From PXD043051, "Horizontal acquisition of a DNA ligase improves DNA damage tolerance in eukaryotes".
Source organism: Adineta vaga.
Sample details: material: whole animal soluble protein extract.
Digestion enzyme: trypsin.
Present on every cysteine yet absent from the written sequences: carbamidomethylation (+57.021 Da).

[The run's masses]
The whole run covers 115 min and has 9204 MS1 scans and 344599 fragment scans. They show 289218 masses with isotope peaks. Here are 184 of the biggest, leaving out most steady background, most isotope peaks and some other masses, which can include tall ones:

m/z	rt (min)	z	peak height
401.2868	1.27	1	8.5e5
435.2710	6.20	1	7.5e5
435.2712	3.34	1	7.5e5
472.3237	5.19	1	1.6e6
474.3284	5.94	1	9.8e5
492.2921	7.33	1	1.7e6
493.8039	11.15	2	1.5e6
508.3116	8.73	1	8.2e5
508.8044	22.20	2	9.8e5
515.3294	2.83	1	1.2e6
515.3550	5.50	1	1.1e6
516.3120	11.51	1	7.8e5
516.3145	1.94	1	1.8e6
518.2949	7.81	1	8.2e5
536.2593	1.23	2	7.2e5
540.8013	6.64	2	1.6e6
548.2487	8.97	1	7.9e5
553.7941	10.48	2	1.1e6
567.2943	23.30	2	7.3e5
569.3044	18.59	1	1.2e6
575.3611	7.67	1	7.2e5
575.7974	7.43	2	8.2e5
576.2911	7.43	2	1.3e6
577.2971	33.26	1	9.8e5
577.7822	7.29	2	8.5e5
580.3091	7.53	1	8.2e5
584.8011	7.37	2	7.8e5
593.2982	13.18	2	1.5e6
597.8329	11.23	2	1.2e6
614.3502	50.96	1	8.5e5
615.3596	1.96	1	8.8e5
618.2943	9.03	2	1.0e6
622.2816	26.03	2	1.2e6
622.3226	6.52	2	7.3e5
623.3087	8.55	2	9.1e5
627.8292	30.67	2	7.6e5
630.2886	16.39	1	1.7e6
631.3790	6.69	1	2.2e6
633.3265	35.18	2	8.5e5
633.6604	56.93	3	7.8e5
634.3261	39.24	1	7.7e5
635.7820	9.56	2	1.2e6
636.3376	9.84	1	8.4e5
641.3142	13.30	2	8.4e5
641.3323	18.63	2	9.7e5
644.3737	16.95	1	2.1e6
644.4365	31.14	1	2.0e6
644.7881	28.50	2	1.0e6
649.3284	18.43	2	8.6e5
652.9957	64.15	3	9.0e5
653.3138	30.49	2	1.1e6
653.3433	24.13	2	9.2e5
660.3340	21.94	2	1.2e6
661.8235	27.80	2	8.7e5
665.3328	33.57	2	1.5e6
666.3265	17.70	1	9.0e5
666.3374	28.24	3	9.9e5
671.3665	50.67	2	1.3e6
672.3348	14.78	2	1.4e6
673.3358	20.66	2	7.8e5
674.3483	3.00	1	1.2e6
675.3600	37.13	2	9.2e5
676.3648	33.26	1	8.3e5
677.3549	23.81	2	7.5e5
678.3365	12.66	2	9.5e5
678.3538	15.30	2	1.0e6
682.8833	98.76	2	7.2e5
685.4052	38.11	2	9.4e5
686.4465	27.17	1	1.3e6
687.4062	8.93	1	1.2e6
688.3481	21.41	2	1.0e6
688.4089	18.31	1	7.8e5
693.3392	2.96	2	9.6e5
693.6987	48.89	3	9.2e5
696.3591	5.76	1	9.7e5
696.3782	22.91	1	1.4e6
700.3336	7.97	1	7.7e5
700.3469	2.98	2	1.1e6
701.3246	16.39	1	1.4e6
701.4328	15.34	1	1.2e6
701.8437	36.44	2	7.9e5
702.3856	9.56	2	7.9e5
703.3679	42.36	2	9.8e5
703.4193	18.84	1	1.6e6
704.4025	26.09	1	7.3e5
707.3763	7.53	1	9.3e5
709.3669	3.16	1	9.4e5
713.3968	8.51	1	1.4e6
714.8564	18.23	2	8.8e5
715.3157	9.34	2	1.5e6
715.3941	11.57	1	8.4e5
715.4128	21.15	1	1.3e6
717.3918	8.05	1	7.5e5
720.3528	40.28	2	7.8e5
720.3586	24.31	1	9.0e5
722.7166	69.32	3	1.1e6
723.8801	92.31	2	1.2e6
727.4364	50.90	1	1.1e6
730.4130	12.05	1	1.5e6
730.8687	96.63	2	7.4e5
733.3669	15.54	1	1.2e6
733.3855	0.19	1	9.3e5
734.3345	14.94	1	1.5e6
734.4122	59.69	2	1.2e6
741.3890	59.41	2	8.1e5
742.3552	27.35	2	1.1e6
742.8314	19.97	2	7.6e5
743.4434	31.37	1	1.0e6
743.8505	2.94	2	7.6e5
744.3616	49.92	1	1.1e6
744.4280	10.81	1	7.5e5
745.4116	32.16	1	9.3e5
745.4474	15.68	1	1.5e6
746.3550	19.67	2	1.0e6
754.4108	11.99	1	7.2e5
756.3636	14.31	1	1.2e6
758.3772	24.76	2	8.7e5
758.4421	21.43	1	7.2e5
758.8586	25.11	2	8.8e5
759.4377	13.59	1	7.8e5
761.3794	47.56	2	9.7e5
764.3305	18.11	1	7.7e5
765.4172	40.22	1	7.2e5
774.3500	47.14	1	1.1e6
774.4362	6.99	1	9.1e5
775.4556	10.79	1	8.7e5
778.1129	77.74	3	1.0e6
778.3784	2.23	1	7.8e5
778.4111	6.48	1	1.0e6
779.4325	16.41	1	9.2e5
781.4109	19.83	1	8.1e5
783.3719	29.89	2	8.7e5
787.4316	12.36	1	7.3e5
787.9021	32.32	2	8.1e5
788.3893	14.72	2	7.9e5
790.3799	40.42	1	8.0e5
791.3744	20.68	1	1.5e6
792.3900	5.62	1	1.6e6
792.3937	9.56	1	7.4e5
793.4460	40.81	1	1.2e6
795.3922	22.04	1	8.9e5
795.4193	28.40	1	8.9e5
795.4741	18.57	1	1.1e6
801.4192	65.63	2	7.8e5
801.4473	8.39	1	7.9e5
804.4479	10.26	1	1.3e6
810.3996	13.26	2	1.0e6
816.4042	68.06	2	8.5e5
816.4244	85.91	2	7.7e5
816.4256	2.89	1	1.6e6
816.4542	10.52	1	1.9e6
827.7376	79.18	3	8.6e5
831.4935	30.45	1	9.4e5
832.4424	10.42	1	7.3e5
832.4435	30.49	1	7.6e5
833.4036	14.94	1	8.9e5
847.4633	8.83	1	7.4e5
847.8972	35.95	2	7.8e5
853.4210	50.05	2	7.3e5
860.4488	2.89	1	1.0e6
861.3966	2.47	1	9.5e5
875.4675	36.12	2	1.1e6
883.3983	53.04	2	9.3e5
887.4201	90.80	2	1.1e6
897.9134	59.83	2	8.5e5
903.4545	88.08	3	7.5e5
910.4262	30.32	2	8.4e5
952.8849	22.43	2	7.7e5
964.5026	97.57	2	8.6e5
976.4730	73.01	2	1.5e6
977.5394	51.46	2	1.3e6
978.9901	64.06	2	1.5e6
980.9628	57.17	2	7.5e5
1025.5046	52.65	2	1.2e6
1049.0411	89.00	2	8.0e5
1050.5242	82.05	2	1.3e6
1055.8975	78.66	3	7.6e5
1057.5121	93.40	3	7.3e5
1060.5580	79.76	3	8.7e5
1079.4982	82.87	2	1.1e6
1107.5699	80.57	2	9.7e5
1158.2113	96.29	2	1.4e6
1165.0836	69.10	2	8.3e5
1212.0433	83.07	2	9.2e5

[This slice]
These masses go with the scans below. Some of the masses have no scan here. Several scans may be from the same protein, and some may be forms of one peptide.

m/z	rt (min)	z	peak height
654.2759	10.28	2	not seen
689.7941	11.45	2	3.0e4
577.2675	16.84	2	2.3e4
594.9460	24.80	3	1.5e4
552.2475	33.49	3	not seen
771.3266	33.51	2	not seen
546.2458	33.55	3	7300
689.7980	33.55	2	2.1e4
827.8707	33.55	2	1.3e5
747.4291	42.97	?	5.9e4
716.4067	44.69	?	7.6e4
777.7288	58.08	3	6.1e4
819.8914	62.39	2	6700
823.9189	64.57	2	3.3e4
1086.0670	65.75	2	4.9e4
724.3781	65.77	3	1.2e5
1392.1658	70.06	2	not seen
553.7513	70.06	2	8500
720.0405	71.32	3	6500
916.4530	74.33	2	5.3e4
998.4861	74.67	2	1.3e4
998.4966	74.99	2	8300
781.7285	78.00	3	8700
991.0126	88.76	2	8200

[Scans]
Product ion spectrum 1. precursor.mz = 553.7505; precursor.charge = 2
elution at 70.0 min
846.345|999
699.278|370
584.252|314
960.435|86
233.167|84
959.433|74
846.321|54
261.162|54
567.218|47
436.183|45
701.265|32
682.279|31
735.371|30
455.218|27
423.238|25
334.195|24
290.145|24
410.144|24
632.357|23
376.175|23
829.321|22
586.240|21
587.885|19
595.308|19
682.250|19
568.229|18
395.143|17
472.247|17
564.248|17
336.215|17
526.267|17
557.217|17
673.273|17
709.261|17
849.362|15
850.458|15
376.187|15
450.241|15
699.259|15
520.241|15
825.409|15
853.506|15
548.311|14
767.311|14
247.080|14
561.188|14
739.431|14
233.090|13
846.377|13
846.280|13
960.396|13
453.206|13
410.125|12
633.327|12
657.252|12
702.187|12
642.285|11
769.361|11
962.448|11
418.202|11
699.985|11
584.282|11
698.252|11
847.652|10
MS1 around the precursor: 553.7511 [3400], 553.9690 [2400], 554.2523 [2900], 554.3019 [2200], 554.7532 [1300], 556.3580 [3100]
Call: FLFDMYDR (prob. 0.99)
Source protein: EF-hand domain-containing protein (JYZ213_LOCUS12705, A0A814CAB5, Adineta steineri)
Assignments: y2 at 290.145 | y3 at 453.206 | y4 at 584.252 | y5 at 699.278 | y6 at 846.345 | y7 at 959.433 | b2 at 261.162 | y3-NH3 at 436.183 | y4-NH3 at 567.218 | y5-NH3 at 682.250 | y6-NH3 at 829.321 | a2 at 233.167 | internal LFD at 376.187 | y7 isotope at 960.435

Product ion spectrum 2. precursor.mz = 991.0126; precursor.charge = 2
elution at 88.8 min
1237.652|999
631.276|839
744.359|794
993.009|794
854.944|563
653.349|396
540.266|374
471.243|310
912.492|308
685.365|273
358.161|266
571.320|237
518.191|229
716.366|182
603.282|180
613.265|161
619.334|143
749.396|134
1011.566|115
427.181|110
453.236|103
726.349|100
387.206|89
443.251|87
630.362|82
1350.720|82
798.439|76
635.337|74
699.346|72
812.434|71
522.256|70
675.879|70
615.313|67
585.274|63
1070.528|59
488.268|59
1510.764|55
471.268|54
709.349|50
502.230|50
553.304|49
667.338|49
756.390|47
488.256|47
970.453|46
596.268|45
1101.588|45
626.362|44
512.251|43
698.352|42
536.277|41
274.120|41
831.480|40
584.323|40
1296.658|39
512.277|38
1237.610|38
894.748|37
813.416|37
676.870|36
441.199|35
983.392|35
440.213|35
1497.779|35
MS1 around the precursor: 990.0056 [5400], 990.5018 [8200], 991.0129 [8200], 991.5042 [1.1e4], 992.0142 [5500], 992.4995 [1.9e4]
Call: EDLLCIPEVNINPLGER (prob. 0.99)
Source protein: EF-hand domain-containing protein (JYZ213_LOCUS12705, A0A814CAB5, Adineta steineri)
Assignments: y5 at 571.320 | y6 at 685.365 | y7 at 798.439 | y8 at 912.492 | y9 at 1011.566 | y11 at 1237.652 | y11++ at 619.334 | y12 at 1350.720 | y12++ at 675.879 | y13 at 1510.764 | y14++ at 812.434 | b3 at 358.161 | b4 at 471.243 | b5 at 631.276 | b6 at 744.359 | b8 at 970.453 | b11 at 1296.658 | y5-H2O at 553.304 | b4-H2O at 453.236 | b5-H2O at 613.265 | b6-H2O at 726.349 | a4 at 443.251 | a5 at 603.282 | a6 at 716.366 | internal LC at 274.120 | internal LLC at 387.206 | internal PEVN at 440.213 | internal DLLC at 502.230 | internal PEVNIN at 667.338

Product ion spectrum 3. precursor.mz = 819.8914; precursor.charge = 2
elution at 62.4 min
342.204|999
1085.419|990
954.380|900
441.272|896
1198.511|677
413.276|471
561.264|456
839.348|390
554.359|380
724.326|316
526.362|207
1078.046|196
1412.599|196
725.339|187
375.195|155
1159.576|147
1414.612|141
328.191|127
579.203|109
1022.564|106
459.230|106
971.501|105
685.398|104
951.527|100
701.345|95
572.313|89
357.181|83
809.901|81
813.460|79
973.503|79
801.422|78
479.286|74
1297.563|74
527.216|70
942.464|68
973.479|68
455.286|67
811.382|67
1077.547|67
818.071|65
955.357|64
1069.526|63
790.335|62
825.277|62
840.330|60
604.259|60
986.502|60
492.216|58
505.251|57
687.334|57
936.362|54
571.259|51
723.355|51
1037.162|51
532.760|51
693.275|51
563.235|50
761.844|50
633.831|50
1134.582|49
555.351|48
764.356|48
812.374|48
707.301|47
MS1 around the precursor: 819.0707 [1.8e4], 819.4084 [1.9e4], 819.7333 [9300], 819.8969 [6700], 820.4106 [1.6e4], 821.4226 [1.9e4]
Call: LIDVIMDDYGENNK (prob. 0.99)
Source protein: EF-hand domain-containing protein (JYZ213_LOCUS12705, A0A814CAB5, Adineta steineri)
Assignments: y3 at 375.195 | y5 at 561.264 | y6 at 724.326 | y7 at 839.348 | y8 at 954.380 | y9 at 1085.419 | y10 at 1198.511 | y11 at 1297.563 | y12 at 1412.599 | b3 at 342.204 | b4 at 441.272 | b5 at 554.359 | b6 at 685.398 | y6-NH3 at 707.301 | y8-H2O at 936.362 | a4 at 413.276 | a5 at 526.362 | prec-NH3++ at 811.382 | internal DVIM at 459.230

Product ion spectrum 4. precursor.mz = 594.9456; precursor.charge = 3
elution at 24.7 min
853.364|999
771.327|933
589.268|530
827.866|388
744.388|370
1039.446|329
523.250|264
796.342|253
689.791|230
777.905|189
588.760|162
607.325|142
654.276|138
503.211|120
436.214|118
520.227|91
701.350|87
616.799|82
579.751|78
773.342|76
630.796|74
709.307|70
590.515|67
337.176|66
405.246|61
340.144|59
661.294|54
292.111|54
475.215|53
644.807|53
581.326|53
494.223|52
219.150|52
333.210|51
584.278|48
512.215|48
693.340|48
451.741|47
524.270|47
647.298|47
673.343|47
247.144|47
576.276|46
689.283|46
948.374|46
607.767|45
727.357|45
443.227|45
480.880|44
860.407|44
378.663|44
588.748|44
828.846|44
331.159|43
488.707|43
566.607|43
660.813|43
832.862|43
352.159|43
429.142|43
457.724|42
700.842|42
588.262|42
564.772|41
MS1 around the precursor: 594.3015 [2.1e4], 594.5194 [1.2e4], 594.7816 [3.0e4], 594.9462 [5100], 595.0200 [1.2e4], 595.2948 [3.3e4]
Call: KIYAMHWGSDASSSSR (prob. 0.99)
Source protein: a variant or close relative of Guanine nucleotide-binding protein subunit beta (EDS130_LOCUS11417, A0A814BXG1, Adineta ricciae)
Assignments: y4 at 436.214 | y5 at 523.250 | y7 at 709.307 | y8 at 796.342 | y9 at 853.364 | y10 at 1039.446 | y10++ at 520.227 | y11++ at 588.760 | y12++ at 654.276 | y13++ at 689.791 | y14++ at 771.327 | y15++ at 827.866 | b3 at 405.246 | b5 at 607.325 | b6 at 744.388 | b11++ at 630.796 | y6-H2O at 576.276 | y11-H2O++ at 579.751 | b6-NH3 at 727.357 | prec-NH3+++ at 589.268 | internal AMH at 340.144 | internal YAMH at 503.211

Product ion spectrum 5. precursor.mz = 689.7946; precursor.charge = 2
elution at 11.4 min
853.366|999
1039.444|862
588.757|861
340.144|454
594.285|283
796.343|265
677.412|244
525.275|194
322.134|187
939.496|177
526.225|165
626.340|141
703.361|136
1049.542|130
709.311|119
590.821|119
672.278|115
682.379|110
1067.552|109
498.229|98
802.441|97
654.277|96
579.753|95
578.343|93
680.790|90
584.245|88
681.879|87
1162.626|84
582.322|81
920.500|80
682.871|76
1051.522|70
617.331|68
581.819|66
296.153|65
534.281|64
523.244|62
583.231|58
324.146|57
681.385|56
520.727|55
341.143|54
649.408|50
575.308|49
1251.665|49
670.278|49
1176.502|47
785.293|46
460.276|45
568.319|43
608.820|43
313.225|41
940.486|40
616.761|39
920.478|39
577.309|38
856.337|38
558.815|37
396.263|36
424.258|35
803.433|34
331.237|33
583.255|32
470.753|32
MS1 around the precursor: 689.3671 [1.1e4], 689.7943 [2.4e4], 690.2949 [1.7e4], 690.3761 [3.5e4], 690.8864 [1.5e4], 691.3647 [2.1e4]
Compared with scan 4, the neutral mass is about 404.24 Da lighter. Shared peaks include scan 4's y5, y7, y8, y9, y10, y11++ and y12++. Shifted by that mass: that scan's b6 to 340.144 (b3 here).
Call: AMHWGSDASSSSR (prob. 0.99)
Source protein: a variant or close relative of Guanine nucleotide-binding protein subunit beta (EDS130_LOCUS11417, A0A814BXG1, Adineta ricciae)
Assignments: y5 at 523.244 | y6 at 594.285 | y7 at 709.311 | y8 at 796.343 | y9 at 853.366 | y10 at 1039.444 | y11 at 1176.502 | y11++ at 588.757 | y12++ at 654.277 | b3 at 340.144 | b4 at 526.225 | b6 at 670.278 | b8 at 856.337 | y11-H2O++ at 579.753 | b3-H2O at 322.134 | a4 at 498.229 | prec-H2O++ at 680.790 | internal HW-CO at 296.153 | internal HW at 324.146

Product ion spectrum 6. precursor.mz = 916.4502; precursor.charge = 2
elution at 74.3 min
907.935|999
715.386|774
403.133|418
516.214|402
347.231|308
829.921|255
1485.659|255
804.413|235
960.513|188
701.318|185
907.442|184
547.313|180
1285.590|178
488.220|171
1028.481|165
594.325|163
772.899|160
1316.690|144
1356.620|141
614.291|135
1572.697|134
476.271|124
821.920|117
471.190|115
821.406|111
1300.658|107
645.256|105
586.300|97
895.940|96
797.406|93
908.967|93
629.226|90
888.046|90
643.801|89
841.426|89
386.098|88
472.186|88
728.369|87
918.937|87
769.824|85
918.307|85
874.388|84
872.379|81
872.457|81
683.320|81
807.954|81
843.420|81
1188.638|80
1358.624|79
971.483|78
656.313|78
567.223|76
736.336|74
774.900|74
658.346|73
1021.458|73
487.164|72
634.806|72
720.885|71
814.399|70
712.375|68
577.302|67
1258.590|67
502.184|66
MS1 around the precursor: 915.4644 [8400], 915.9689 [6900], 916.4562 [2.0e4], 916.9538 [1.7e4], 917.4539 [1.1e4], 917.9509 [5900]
Call: [+42.0106]-MNDIENLRQEAESLK (prob. 0.99)
Source protein: a variant or close relative of Guanine nucleotide-binding protein subunit beta (EDS130_LOCUS11417, A0A814BXG1, Adineta ricciae)
Assignments: y3 at 347.231 | y4 at 476.271 | y5 at 547.313 | y7 at 804.413 | y8 at 960.513 | y10++ at 594.325 | y11 at 1316.690 | y12++ at 715.386 | y13++ at 772.899 | y14++ at 829.921 | b3 at 403.133 | b4 at 516.214 | b5 at 645.256 | b7 at 872.379 | b8 at 1028.481 | b10 at 1285.590 | b11 at 1356.620 | b12 at 1485.659 | b13 at 1572.697 | y6-H2O at 658.346 | y14-NH3++ at 821.406 | b3-NH3 at 386.098 | a4 at 488.220 | prec-H2O++ at 907.442 | prec-NH3++ at 907.935

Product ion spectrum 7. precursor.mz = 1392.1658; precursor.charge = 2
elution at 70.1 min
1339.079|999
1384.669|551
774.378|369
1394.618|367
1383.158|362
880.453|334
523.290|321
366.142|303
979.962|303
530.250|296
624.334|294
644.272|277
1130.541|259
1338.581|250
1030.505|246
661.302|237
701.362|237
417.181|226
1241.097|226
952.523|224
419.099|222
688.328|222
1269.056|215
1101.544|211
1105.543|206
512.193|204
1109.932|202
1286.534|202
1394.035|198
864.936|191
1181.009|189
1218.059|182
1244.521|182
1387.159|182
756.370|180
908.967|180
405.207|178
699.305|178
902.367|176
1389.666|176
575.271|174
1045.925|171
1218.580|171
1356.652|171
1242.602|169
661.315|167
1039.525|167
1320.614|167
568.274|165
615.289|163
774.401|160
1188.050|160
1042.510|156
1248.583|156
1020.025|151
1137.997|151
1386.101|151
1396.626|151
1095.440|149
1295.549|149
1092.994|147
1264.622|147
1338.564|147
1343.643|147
Call: GSNASIMLQQEDLQNICQQTGFTAK picked at isotope +1 (prob. 0.60); or something unlisted (prob. 0.40)
Source protein: EF-hand domain-containing protein (JYZ213_LOCUS12705, A0A814CAB5, Adineta steineri), if the peptide is right
Assignments: y5 at 523.290 | y6 at 624.334 | y8 at 880.453 | b5 at 417.181 | b6 at 530.250 | b7 at 661.302 | b8 at 774.378 | b10 at 1030.505 | y21-NH3++ at 1218.580 | b7-NH3 at 644.272 | b8-H2O at 756.370 | prec-NH3++ at 1383.158

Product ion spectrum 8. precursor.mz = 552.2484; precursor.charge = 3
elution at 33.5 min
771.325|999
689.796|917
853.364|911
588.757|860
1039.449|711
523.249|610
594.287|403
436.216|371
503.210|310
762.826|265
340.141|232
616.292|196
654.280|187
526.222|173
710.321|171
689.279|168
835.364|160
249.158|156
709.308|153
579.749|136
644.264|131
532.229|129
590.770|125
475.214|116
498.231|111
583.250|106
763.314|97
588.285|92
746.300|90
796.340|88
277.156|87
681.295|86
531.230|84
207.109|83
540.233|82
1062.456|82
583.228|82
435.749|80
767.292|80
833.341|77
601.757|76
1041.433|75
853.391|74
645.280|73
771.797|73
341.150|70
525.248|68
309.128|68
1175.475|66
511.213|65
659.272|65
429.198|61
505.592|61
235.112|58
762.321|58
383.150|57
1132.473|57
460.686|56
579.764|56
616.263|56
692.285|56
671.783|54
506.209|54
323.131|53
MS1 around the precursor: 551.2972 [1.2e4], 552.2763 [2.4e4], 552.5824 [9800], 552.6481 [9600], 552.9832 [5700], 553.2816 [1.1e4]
Against scan 4, this peptide measures about 128.09 Da lighter. The peaks in common include scan 4's y7, y8, y9, y10, y11++, y12++, y13++ and y14++. Moved by the same mass: that scan's b3 to 277.156 (b2 here), b6 to 616.292 (b5 here).
Call: IYAMHWGSDASSSSR (prob. 0.99)
Source protein: a variant or close relative of Guanine nucleotide-binding protein subunit beta (EDS130_LOCUS11417, A0A814BXG1, Adineta ricciae)
Assignments: y4 at 436.216 | y5 at 523.249 | y6 at 594.287 | y7 at 709.308 | y8 at 796.340 | y9 at 853.364 | y10 at 1039.449 | y11++ at 588.757 | y12++ at 654.280 | y13++ at 689.796 | y14++ at 771.325 | b2 at 277.156 | b5 at 616.292 | b9++ at 531.230 | b10 at 1132.473 | y7-NH3 at 692.285 | y9-H2O at 835.364 | y10-H2O++ at 511.213 | y11-H2O++ at 579.749 | y12-H2O++ at 645.280 | y14-H2O++ at 762.321 | y14-NH3++ at 762.826 | a2 at 249.158 | internal YAMH at 503.210 | internal AMHW at 526.222

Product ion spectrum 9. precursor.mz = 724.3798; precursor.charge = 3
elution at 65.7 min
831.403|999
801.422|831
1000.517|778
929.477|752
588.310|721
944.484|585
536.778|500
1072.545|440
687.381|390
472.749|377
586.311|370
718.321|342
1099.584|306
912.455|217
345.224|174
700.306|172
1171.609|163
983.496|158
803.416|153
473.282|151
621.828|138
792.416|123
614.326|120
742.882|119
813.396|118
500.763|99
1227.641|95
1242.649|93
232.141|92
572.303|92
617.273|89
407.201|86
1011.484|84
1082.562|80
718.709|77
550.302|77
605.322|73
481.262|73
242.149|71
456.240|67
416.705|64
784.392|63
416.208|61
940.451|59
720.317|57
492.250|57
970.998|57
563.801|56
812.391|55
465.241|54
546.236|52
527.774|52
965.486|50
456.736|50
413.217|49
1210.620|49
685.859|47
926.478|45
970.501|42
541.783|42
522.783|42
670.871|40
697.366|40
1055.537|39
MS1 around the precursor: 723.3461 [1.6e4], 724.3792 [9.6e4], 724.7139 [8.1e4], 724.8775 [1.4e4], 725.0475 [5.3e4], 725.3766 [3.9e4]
Call: KAACDATLLQVAQNVDQIGR (prob. 0.99)
Source protein: Guanine nucleotide-binding protein subunit beta (EDS130_LOCUS11417, A0A814BXG1, Adineta ricciae)
Assignments: y2 at 232.141 | y3 at 345.224 | y4 at 473.282 | y5 at 588.310 | y6 at 687.381 | y7 at 801.422 | y8 at 929.477 | y8++ at 465.241 | y9 at 1000.517 | y9++ at 500.763 | y10 at 1099.584 | y10++ at 550.302 | y11 at 1227.641 | y11++ at 614.326 | y12++ at 670.871 | b5 at 546.236 | b6 at 617.273 | b7 at 718.321 | b8 at 831.403 | b8++ at 416.208 | b9 at 944.484 | b9++ at 472.749 | b10 at 1072.545 | b10++ at 536.778 | b11 at 1171.609 | b11++ at 586.311 | b12 at 1242.649 | b12++ at 621.828 | b13++ at 685.859 | b14++ at 742.882 | b15++ at 792.416 | b18++ at 970.501 | y7-NH3 at 784.392 | y8-NH3 at 912.455 | y8-H2O++ at 456.240 | y8-NH3++ at 456.736 | y9-NH3 at 983.496 | y9-NH3++ at 492.250 | y10-NH3 at 1082.562 | y10-NH3++ at 541.783 | y11-NH3 at 1210.620 | y11-H2O++ at 605.322 | b7-H2O at 700.306 | b8-H2O at 813.396 | b8-H2O++ at 407.201 | b9-H2O at 926.478 | b10-H2O++ at 527.774 | prec-NH3+++ at 718.709 | internal LQ at 242.149 | internal VAQN at 413.217 | b8++ isotope at 416.705 | b18++ isotope at 970.998

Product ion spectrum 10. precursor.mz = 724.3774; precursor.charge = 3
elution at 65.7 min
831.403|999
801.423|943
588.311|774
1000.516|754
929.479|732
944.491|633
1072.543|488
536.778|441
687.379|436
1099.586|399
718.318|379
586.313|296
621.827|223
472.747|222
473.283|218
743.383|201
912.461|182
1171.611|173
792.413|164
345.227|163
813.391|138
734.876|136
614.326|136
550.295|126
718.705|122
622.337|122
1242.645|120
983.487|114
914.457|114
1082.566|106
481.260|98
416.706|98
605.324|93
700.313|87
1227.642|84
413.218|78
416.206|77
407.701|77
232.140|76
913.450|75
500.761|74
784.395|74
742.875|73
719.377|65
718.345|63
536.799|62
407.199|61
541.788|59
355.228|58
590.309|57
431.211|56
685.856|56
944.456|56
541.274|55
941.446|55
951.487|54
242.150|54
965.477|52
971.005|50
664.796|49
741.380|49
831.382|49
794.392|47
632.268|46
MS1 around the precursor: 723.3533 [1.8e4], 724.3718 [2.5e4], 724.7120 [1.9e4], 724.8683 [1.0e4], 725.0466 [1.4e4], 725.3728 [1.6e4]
Same precursor as scan 9 and at about the same time. Recurring here: scan 9's y7, y8, y9, y9++, y10, y10++, y11 and y11++.
Call: KAACDATLLQVAQNVDQIGR (prob. 0.99)
Source protein: Guanine nucleotide-binding protein subunit beta (EDS130_LOCUS11417, A0A814BXG1, Adineta ricciae)
Assignments: y2 at 232.140 | y3 at 345.227 | y4 at 473.283 | y5 at 588.311 | y6 at 687.379 | y7 at 801.423 | y8 at 929.479 | y9 at 1000.516 | y9++ at 500.761 | y10 at 1099.586 | y10++ at 550.295 | y11 at 1227.642 | y11++ at 614.326 | b4 at 431.211 | b7 at 718.318 | b8 at 831.403 | b8++ at 416.206 | b9 at 944.491 | b9++ at 472.747 | b10 at 1072.543 | b10++ at 536.778 | b11 at 1171.611 | b11++ at 586.313 | b12 at 1242.645 | b12++ at 621.827 | b13++ at 685.856 | b14++ at 742.875 | b15++ at 792.413 | y7-NH3 at 784.395 | y8-NH3 at 912.461 | y9-NH3 at 983.487 | y10-NH3 at 1082.566 | y10-NH3++ at 541.788 | y11-H2O++ at 605.324 | b7-H2O at 700.313 | b8-H2O at 813.391 | b8-H2O++ at 407.199 | prec-NH3+++ at 718.705 | internal LQ at 242.150

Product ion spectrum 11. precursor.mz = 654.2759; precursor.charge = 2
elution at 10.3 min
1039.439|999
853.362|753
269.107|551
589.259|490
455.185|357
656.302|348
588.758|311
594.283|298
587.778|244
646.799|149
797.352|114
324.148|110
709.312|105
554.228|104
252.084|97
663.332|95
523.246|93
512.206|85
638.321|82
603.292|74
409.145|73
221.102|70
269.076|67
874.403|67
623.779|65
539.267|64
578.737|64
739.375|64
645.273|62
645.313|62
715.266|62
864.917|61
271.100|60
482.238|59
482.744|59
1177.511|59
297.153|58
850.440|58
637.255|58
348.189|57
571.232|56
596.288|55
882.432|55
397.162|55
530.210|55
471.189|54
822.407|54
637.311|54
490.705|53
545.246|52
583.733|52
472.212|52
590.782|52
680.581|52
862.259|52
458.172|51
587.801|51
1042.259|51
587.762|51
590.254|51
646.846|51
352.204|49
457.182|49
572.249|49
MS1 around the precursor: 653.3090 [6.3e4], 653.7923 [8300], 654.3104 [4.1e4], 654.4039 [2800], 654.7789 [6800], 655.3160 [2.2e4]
Against scan 5, this peptide measures about 71.04 Da lighter. Recurring here: scan 5's y5, y6, y7, y9, y10 and y11++. Moved by the same mass: that scan's b3 to 269.107 (b2 here), b4 to 455.185 (b3 here).
Call: MHWGSDASSSSR (prob. 0.99)
Source protein: a variant or close relative of Guanine nucleotide-binding protein subunit beta (EDS130_LOCUS11417, A0A814BXG1, Adineta ricciae)
Assignments: y5 at 523.246 | y6 at 594.283 | y7 at 709.312 | y9 at 853.362 | y10 at 1039.439 | y11++ at 588.758 | b2 at 269.107 | b3 at 455.185 | b4 at 512.206 | prec-H2O++ at 645.273

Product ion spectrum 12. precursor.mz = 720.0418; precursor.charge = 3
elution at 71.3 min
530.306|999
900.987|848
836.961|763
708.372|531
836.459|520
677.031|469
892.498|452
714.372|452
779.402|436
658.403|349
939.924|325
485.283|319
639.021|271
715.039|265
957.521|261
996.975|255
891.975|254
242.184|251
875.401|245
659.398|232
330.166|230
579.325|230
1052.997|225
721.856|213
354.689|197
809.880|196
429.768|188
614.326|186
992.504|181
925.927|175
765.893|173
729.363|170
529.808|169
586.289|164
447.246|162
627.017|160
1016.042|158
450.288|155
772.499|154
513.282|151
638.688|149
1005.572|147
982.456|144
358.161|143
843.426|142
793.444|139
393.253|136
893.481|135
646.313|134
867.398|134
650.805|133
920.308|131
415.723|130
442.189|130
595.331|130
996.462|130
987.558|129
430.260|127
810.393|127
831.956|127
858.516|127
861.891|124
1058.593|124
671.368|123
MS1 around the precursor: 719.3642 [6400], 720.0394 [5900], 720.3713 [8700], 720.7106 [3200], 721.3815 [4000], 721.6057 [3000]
Call: [+42.0106]-SDIESLRQEAESLKNQIR (prob. 0.99)
Source protein: Guanine nucleotide-binding protein subunit beta (EDS130_LOCUS11417, A0A814BXG1, Adineta ricciae)
Assignments: y4 at 530.306 | y5 at 658.403 | y7 at 858.516 | y7++ at 429.768 | y8 at 987.558 | y9 at 1058.593 | y9++ at 529.808 | y14++ at 836.459 | y15++ at 900.987 | y16++ at 957.521 | y16+++ at 638.688 | y17+++ at 677.031 | b3 at 358.161 | b7 at 843.426 | b10++ at 586.289 | b11++ at 650.805 | b17++ at 992.504 | y4-NH3 at 513.282 | y8-H2O++ at 485.283 | y15-H2O++ at 891.975 | a3 at 330.166 | prec-NH3+++ at 714.372 | y16+++ isotope at 639.021 | y14++ isotope at 836.961

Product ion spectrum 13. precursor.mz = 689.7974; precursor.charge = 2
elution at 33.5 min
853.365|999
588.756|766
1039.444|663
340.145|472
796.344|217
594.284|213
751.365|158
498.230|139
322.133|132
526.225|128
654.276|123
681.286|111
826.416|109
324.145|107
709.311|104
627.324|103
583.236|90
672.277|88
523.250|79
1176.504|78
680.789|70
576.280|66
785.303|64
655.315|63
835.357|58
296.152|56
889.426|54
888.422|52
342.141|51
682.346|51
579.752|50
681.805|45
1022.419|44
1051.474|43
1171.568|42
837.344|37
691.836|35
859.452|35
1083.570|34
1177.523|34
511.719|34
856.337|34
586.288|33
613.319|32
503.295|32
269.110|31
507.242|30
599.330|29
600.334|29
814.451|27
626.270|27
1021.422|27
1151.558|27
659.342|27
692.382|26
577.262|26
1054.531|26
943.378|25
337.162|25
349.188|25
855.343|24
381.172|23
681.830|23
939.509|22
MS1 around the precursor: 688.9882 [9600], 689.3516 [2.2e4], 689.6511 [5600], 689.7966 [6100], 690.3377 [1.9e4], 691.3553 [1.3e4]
The same precursor as scan 5, but 22 min later. Shared peaks include scan 5's y6, y7, y8, y9, y10, y11, y11++ and y12++.
Call: AMHWGSDASSSSR (prob. 0.99)
Source protein: a variant or close relative of Guanine nucleotide-binding protein subunit beta (EDS130_LOCUS11417, A0A814BXG1, Adineta ricciae)
Assignments: y5 at 523.250 | y6 at 594.284 | y7 at 709.311 | y8 at 796.344 | y9 at 853.365 | y10 at 1039.444 | y11 at 1176.504 | y11++ at 588.756 | y12++ at 654.276 | b3 at 340.145 | b4 at 526.225 | b7 at 785.303 | b8 at 856.337 | b9 at 943.378 | y6-H2O at 576.280 | y6-NH3 at 577.262 | y9-H2O at 835.357 | y10-NH3 at 1022.419 | y11-H2O++ at 579.752 | b3-H2O at 322.133 | a4 at 498.230 | prec-H2O++ at 680.789 | prec-NH3++ at 681.286 | internal HW-CO at 296.152 | internal HW at 324.145

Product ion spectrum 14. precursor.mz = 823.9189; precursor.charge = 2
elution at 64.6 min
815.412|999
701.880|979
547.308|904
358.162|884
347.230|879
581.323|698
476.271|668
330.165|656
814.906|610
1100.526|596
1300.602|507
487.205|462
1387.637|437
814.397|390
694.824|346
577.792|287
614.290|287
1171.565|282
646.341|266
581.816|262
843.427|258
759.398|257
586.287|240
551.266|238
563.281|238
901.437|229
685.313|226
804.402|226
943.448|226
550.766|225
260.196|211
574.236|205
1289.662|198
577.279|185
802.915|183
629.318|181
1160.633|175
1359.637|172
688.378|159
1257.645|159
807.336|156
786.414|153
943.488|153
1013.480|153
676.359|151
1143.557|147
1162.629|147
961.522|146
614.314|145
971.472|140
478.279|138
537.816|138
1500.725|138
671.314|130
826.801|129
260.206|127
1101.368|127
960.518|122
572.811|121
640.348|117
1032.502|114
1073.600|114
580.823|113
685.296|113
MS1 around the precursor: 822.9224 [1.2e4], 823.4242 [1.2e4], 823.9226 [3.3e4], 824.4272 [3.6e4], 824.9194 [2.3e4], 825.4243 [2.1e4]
Relative to scan 12, the neutral mass is about 511.28 Da lighter. The peaks in common include that scan's b3, b7 and b10++. Shifted by that mass, divided by the ion's charge: scan 12's y7 to 347.230 (y3 here), y8 to 476.271 (y4 here), y9 to 547.308 (y5 here), y14++ to 580.823 (y10++ here), y16++ to 701.880 (y12++ here).
Call: [+42.0106]-SDIESLRQEAESLK (prob. 0.99)
Source protein: Guanine nucleotide-binding protein subunit beta (EDS130_LOCUS11417, A0A814BXG1, Adineta ricciae)
Assignments: y2 at 260.196 | y3 at 347.230 | y4 at 476.271 | y5 at 547.308 | y6 at 676.359 | y7 at 804.402 | y8 at 960.518 | y9 at 1073.600 | y10 at 1160.633 | y10++ at 580.823 | y11 at 1289.662 | y12++ at 701.880 | y13++ at 759.398 | b3 at 358.162 | b4 at 487.205 | b5 at 574.236 | b7 at 843.427 | b8 at 971.472 | b9 at 1100.526 | b9++ at 550.766 | b10 at 1171.565 | b10++ at 586.287 | b11 at 1300.602 | b12 at 1387.637 | b13 at 1500.725 | y7-H2O at 786.414 | y8-NH3 at 943.488 | b10-H2O++ at 577.279 | b12-H2O++ at 685.313 | a3 at 330.165 | a12 at 1359.637 | prec-H2O++ at 814.906 | prec-NH3++ at 815.412 | b9++ isotope at 551.266 | y8 isotope at 961.522

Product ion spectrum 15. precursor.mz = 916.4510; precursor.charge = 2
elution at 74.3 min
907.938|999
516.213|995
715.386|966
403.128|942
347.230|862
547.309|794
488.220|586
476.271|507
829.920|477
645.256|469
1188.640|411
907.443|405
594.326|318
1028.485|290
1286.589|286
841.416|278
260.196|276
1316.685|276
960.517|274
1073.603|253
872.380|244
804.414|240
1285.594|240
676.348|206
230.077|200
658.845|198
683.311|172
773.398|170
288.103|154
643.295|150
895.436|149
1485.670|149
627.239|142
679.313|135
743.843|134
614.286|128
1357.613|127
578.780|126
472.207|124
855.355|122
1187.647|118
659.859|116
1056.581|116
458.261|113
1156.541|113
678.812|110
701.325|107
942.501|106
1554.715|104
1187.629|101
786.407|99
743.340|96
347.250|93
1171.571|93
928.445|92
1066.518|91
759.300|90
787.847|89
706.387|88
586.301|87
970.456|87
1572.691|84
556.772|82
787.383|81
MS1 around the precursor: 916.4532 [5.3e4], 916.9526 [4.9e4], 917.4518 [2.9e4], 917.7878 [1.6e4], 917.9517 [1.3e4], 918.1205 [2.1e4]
Same precursor as scan 6 and at about the same time. Recurring here: that scan's y4, y5, y7, y8, y10++, y11, y12++ and y14++.
Call: [+42.0106]-MNDIENLRQEAESLK (prob. 0.99)
Source protein: a variant or close relative of Guanine nucleotide-binding protein subunit beta (EDS130_LOCUS11417, A0A814BXG1, Adineta ricciae)
Assignments: y2 at 260.196 | y3 at 347.230 | y4 at 476.271 | y5 at 547.309 | y6 at 676.348 | y7 at 804.414 | y8 at 960.517 | y9 at 1073.603 | y10 at 1187.647 | y10++ at 594.326 | y11 at 1316.685 | y11++ at 658.845 | y12++ at 715.386 | y14++ at 829.920 | b2 at 288.103 | b3 at 403.128 | b4 at 516.213 | b5 at 645.256 | b6 at 759.300 | b7 at 872.380 | b8 at 1028.485 | b9 at 1156.541 | b9++ at 578.780 | b10 at 1285.594 | b10++ at 643.295 | b11++ at 678.812 | b12 at 1485.670 | b12++ at 743.340 | b13 at 1572.691 | y4-H2O at 458.261 | y7-H2O at 786.407 | y7-NH3 at 787.383 | y8-H2O at 942.501 | y9-NH3 at 1056.581 | y12-H2O++ at 706.387 | b5-H2O at 627.239 | b7-NH3 at 855.355 | b13-H2O at 1554.715 | a4 at 488.220 | prec-H2O++ at 907.443 | prec-NH3++ at 907.938 | internal ND at 230.077 | internal NDIE at 472.207 | b11++ isotope at 679.313 | b12++ isotope at 743.843 | b10 isotope at 1286.589

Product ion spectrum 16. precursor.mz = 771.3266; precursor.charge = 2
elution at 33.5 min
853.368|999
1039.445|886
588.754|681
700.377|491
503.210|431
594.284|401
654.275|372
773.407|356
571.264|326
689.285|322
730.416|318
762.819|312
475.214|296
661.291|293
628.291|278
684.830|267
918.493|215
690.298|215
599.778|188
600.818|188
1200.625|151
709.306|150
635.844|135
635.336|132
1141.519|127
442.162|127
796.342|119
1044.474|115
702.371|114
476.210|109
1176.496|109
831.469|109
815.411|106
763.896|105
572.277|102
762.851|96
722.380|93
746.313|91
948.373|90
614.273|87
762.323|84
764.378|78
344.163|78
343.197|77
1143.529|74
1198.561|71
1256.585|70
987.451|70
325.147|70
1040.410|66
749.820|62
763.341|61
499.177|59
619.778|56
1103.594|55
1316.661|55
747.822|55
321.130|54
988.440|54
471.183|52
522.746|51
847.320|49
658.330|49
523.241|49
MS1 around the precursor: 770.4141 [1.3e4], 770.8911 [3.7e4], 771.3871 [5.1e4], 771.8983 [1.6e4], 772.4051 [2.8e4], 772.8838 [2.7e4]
Relative to scan 8, the neutral mass is about 113.08 Da lighter. The peaks in common include that scan's y5, y6, y7, y8, y9, y10, y11++ and y12++. Shifted by that mass: scan 8's b5 to 503.210 (b4 here).
Call: YAMHWGSDASSSSR (prob. 0.99)
Source protein: a variant or close relative of Guanine nucleotide-binding protein subunit beta (EDS130_LOCUS11417, A0A814BXG1, Adineta ricciae)
Assignments: y5 at 523.241 | y6 at 594.284 | y7 at 709.306 | y8 at 796.342 | y9 at 853.368 | y10 at 1039.445 | y11 at 1176.496 | y11++ at 588.754 | y12++ at 654.275 | b4 at 503.210 | b5 at 689.285 | b6 at 746.313 | b8 at 948.373 | a4 at 475.214 | a5 at 661.291 | prec-H2O++ at 762.323 | prec-NH3++ at 762.819

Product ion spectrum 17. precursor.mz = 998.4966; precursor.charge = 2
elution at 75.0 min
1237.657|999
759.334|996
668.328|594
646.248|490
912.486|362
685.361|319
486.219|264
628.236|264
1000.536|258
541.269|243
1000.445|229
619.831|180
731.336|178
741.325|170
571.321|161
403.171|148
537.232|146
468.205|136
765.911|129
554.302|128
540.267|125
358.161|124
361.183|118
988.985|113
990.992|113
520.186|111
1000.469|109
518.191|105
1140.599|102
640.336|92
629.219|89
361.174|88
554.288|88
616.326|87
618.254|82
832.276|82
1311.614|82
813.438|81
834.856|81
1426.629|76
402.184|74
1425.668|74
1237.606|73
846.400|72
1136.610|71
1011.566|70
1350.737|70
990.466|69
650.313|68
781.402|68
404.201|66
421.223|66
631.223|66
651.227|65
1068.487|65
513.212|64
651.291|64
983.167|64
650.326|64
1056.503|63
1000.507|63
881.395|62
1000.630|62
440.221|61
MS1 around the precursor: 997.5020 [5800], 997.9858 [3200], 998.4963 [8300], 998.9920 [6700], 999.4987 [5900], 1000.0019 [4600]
Call: EDLQCIPEVNINPLGER (prob. 0.99)
Source protein: a variant or close relative of EF-hand domain-containing protein (JYZ213_LOCUS12705, A0A814CAB5, Adineta steineri)
Assignments: y3 at 361.183 | y5 at 571.321 | y6 at 685.361 | y8 at 912.486 | y9 at 1011.566 | y10 at 1140.599 | y11 at 1237.657 | y12 at 1350.737 | b3 at 358.161 | b4 at 486.219 | b5 at 646.248 | b6 at 759.334 | b11 at 1311.614 | b12 at 1425.668 | y5-NH3 at 554.288 | y6-NH3 at 668.328 | b4-H2O at 468.205 | b5-H2O at 628.236 | b5-NH3 at 629.219 | b6-H2O at 741.325 | a5 at 618.254 | a6 at 731.336

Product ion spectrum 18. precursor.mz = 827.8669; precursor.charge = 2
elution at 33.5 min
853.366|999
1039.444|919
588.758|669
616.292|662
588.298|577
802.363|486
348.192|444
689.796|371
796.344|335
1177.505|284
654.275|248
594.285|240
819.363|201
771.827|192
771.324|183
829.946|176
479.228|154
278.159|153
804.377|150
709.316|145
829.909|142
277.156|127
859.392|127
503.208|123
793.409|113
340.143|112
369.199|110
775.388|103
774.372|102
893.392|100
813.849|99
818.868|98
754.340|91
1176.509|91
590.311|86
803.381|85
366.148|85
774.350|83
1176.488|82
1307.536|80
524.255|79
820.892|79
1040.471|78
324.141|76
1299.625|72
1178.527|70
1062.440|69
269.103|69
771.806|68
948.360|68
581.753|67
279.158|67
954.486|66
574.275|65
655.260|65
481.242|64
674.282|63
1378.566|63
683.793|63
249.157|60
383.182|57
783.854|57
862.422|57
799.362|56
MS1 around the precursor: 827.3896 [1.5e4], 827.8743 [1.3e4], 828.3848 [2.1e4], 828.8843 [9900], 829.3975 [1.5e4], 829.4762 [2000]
The same neutral mass as scan 8, in a different charge state and at about the same time. Shared peaks include that scan's y7, y8, y9, y10, y11++, y12++, y13++ and y14++.
Call: IYAMHWGSDASSSSR (prob. 0.99)
Source protein: a variant or close relative of Guanine nucleotide-binding protein subunit beta (EDS130_LOCUS11417, A0A814BXG1, Adineta ricciae)
Assignments: y6 at 594.285 | y7 at 709.316 | y8 at 796.344 | y9 at 853.366 | y10 at 1039.444 | y11 at 1176.509 | y11++ at 588.758 | y12 at 1307.536 | y12++ at 654.275 | y13 at 1378.566 | y13++ at 689.796 | y14++ at 771.324 | b2 at 277.156 | b3 at 348.192 | b4 at 479.228 | b5 at 616.292 | b6 at 802.363 | b7 at 859.392 | a2 at 249.157 | a5 at 588.298 | a6 at 774.372 | prec-H2O++ at 818.868 | prec-NH3++ at 819.363 | internal AMH at 340.143 | internal YAM at 366.148 | internal YAMH at 503.208 | y14++ isotope at 771.827

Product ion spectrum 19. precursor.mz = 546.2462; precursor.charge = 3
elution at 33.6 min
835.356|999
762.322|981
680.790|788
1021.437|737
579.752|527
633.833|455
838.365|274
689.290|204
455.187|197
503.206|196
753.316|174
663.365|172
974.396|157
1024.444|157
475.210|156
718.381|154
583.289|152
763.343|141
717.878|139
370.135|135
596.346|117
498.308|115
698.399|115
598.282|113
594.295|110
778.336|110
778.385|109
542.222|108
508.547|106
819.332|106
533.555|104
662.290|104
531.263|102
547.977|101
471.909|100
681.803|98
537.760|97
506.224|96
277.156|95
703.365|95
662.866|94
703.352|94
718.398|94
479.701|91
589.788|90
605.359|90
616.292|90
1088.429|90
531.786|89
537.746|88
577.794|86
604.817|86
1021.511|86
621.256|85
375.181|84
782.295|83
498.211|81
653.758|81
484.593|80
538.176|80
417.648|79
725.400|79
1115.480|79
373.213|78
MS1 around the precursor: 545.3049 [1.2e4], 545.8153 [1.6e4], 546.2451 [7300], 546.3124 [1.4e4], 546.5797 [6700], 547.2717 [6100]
Call: IYAMHWGS[-18.0106]DASSSSR (prob. 0.45); or IYAMHWGSD[-18.0106]ASSSSR (prob. 0.30); or something unlisted (prob. 0.25)
Too few site-determining ions to place the modification firmly.
Source protein: a variant or close relative of Guanine nucleotide-binding protein subunit beta (EDS130_LOCUS11417, A0A814BXG1, Adineta ricciae), if the peptide is right
Assignments (first sequence): y8 at 778.336 | y9 at 835.356 | y10 at 1021.437 | y11++ at 579.752 | y13++ at 680.790 | y14++ at 762.322 | y14+++ at 508.547 | b2 at 277.156 | b5 at 616.292 | y5-NH3 at 506.224 | y14-H2O++ at 753.316 | b5-H2O at 598.282 | internal MHW at 455.187 | internal YAMH at 503.206

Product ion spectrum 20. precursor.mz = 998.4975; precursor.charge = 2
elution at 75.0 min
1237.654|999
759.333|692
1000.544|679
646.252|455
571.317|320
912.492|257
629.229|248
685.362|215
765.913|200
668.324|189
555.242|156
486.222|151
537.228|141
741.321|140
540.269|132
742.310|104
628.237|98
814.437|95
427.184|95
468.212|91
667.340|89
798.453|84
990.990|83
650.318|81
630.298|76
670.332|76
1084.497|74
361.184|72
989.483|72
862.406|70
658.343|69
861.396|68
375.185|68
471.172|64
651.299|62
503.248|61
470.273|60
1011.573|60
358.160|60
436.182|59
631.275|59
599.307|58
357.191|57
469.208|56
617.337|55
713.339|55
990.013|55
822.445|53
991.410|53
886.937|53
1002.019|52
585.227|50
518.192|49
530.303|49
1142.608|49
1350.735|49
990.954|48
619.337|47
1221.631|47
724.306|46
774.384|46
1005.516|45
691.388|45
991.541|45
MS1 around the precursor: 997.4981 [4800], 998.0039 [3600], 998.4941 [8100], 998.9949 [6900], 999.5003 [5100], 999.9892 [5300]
Same precursor as scan 17 and at about the same time. Shared peaks include scan 17's b6, y3, y5, y6, y8, y9, y11 and y12.
Call: EDLQCIPEVNINPLGER (prob. 0.99)
Source protein: a variant or close relative of EF-hand domain-containing protein (JYZ213_LOCUS12705, A0A814CAB5, Adineta steineri)
Assignments: y3 at 361.184 | y5 at 571.317 | y6 at 685.362 | y7 at 798.453 | y8 at 912.492 | y9 at 1011.573 | y11 at 1237.654 | y11++ at 619.337 | y12 at 1350.735 | b3 at 358.160 | b4 at 486.222 | b5 at 646.252 | b6 at 759.333 | b9 at 1084.497 | b4-H2O at 468.212 | b5-H2O at 628.237 | b5-NH3 at 629.229 | b6-H2O at 741.321 | b6-NH3 at 742.310 | prec-H2O++ at 989.483 | internal PEVNIN at 667.340

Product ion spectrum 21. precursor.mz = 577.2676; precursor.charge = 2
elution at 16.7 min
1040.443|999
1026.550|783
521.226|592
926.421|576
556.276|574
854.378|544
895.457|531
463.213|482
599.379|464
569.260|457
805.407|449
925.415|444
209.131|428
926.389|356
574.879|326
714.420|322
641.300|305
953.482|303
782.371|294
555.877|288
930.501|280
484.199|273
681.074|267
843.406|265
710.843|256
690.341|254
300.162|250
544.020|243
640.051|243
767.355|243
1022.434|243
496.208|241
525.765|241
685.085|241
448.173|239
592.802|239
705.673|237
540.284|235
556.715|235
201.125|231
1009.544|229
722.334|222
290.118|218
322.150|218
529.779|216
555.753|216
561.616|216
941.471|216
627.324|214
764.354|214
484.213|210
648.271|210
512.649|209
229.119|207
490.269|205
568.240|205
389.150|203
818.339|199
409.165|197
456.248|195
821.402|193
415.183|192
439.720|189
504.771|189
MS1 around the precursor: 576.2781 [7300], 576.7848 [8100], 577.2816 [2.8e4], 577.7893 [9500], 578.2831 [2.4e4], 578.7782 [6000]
Call: IDADDKMSMK (prob. 0.65); or something unlisted (prob. 0.35)
Source protein: EF-hand domain-containing protein (JYZ213_LOCUS12705, A0A814CAB5, Adineta steineri), if the peptide is right
Assignments: y7 at 854.378 | y8 at 925.415 | y8++ at 463.213 | y9 at 1040.443 | b2 at 229.119 | b4 at 415.183 | y9-H2O at 1022.434 | a2 at 201.125

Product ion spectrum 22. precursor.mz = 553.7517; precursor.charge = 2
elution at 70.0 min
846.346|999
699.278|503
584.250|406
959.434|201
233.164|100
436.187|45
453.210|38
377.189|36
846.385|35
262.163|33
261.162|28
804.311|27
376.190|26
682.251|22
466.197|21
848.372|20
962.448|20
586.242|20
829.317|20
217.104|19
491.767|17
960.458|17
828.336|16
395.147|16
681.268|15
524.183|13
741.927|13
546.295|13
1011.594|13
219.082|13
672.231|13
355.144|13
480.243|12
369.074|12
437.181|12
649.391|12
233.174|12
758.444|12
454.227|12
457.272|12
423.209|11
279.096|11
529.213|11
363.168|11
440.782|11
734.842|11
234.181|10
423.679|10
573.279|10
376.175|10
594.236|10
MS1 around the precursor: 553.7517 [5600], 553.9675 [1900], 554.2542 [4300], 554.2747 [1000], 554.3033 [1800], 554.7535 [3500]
The same precursor as scan 1 and at about the same time. The peaks in common include that scan's b2, y3, y4, y5, y6 and y7.
Call: FLFDMYDR (prob. 0.99)
Source protein: EF-hand domain-containing protein (JYZ213_LOCUS12705, A0A814CAB5, Adineta steineri)
Assignments: y3 at 453.210 | y4 at 584.250 | y5 at 699.278 | y6 at 846.346 | y6++ at 423.679 | y7 at 959.434 | b2 at 261.162 | y3-NH3 at 436.187 | y5-H2O at 681.268 | y5-NH3 at 682.251 | y6-H2O at 828.336 | y6-NH3 at 829.317 | a2 at 233.164 | internal YD at 279.096 | internal LFD at 376.190

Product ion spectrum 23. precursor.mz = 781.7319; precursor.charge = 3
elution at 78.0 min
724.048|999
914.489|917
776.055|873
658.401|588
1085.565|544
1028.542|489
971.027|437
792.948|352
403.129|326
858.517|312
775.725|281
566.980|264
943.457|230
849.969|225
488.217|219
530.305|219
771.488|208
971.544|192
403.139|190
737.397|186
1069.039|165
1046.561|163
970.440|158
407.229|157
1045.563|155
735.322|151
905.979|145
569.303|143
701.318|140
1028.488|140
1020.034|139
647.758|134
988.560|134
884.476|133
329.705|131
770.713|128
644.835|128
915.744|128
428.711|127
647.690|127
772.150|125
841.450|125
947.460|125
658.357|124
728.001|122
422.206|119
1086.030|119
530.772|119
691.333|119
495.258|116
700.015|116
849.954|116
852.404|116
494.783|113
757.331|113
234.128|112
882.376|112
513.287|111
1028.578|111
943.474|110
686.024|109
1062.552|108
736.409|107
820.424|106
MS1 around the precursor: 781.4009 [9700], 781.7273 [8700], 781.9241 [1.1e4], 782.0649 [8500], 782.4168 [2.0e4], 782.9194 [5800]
Against scan 15, the neutral mass is about 511.29 Da heavier. Recurring here: scan 15's b3 and b8. Moved by the same mass, divided by the ion's charge: scan 15's y2 to 771.488 (y6 here), y3 to 858.517 (y7 here), y10++ to 849.969 (y14++ here), y11++ to 914.489 (y15++ here), y12++ to 971.027 (y16++ here).
Call: [+42.0106]-MNDIENLRQEAESLKNQIR (prob. 0.99)
Source protein: a variant or close relative of Guanine nucleotide-binding protein subunit beta (EDS130_LOCUS11417, A0A814BXG1, Adineta ricciae)
Assignments: y4 at 530.305 | y5 at 658.401 | y5++ at 329.705 | y6 at 771.488 | y7 at 858.517 | y11++ at 658.357 | y12++ at 736.409 | y13++ at 792.948 | y14++ at 849.969 | y15++ at 914.489 | y16++ at 971.027 | y16+++ at 647.690 | y17++ at 1028.542 | y18++ at 1085.565 | y18+++ at 724.048 | b3 at 403.129 | b8 at 1028.488 | y4-NH3 at 513.287 | y14-NH3++ at 841.450 | y15-NH3++ at 905.979 | y17-NH3++ at 1020.034 | prec-H2O+++ at 775.725 | prec-NH3+++ at 776.055

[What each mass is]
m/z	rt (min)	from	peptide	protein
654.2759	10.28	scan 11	MHWGSDASSSSR	a variant or close relative of Guanine nucleotide-binding protein subunit beta (A0A814BXG1)
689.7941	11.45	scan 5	AMHWGSDASSSSR	a variant or close relative of Guanine nucleotide-binding protein subunit beta (A0A814BXG1)
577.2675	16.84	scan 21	IDADDKMSMK (uncertain)	EF-hand domain-containing protein (A0A814CAB5), if the peptide is right
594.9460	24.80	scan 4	KIYAMHWGSDASSSSR	a variant or close relative of Guanine nucleotide-binding protein subunit beta (A0A814BXG1)
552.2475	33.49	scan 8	IYAMHWGSDASSSSR	a variant or close relative of Guanine nucleotide-binding protein subunit beta (A0A814BXG1)
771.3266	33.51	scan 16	YAMHWGSDASSSSR	a variant or close relative of Guanine nucleotide-binding protein subunit beta (A0A814BXG1)
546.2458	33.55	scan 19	IYAMHWGS[-18.0106]DASSSSR (only a guess)	a variant or close relative of Guanine nucleotide-binding protein subunit beta (A0A814BXG1), if the peptide is right
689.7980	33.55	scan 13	AMHWGSDASSSSR	a variant or close relative of Guanine nucleotide-binding protein subunit beta (A0A814BXG1)
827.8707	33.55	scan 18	IYAMHWGSDASSSSR	a variant or close relative of Guanine nucleotide-binding protein subunit beta (A0A814BXG1)
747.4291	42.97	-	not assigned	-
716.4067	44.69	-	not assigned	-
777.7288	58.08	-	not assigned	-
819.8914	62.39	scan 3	LIDVIMDDYGENNK	EF-hand domain-containing protein (A0A814CAB5)
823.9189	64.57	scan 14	[+42.0106]-SDIESLRQEAESLK	Guanine nucleotide-binding protein subunit beta (A0A814BXG1)
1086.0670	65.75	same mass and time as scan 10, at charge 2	KAACDATLLQVAQNVDQIGR	Guanine nucleotide-binding protein subunit beta (A0A814BXG1)
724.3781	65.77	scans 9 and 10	KAACDATLLQVAQNVDQIGR	Guanine nucleotide-binding protein subunit beta (A0A814BXG1)
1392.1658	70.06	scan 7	GSNASIMLQQEDLQNICQQTGFTAK picked at isotope +1 (uncertain)	EF-hand domain-containing protein (A0A814CAB5), if the peptide is right
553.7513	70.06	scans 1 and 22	FLFDMYDR	EF-hand domain-containing protein (A0A814CAB5)
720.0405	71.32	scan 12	[+42.0106]-SDIESLRQEAESLKNQIR	Guanine nucleotide-binding protein subunit beta (A0A814BXG1)
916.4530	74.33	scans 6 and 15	[+42.0106]-MNDIENLRQEAESLK	a variant or close relative of Guanine nucleotide-binding protein subunit beta (A0A814BXG1)
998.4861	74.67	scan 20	EDLQCIPEVNINPLGER	a variant or close relative of EF-hand domain-containing protein (A0A814CAB5)
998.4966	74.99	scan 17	EDLQCIPEVNINPLGER	a variant or close relative of EF-hand domain-containing protein (A0A814CAB5)
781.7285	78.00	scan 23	[+42.0106]-MNDIENLRQEAESLKNQIR	a variant or close relative of Guanine nucleotide-binding protein subunit beta (A0A814BXG1)
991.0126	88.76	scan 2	EDLLCIPEVNINPLGER	EF-hand domain-containing protein (A0A814CAB5)

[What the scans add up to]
- Scans 1, 2, 3, 17, 20 and 22: 4 peptides of EF-hand domain-containing protein (JYZ213_LOCUS12705, A0A814CAB5, Adineta steineri) or of its close relatives. Scans 7 and 21 may belong here too.
- Scans 4, 5, 6, 8, 9, 10, 11, 12, 13, 14, 15, 16, 18 and 23: 10 peptides of Guanine nucleotide-binding protein subunit beta (EDS130_LOCUS11417, A0A814BXG1, Adineta ricciae) or of its close relatives. Scan 19 may belong here too.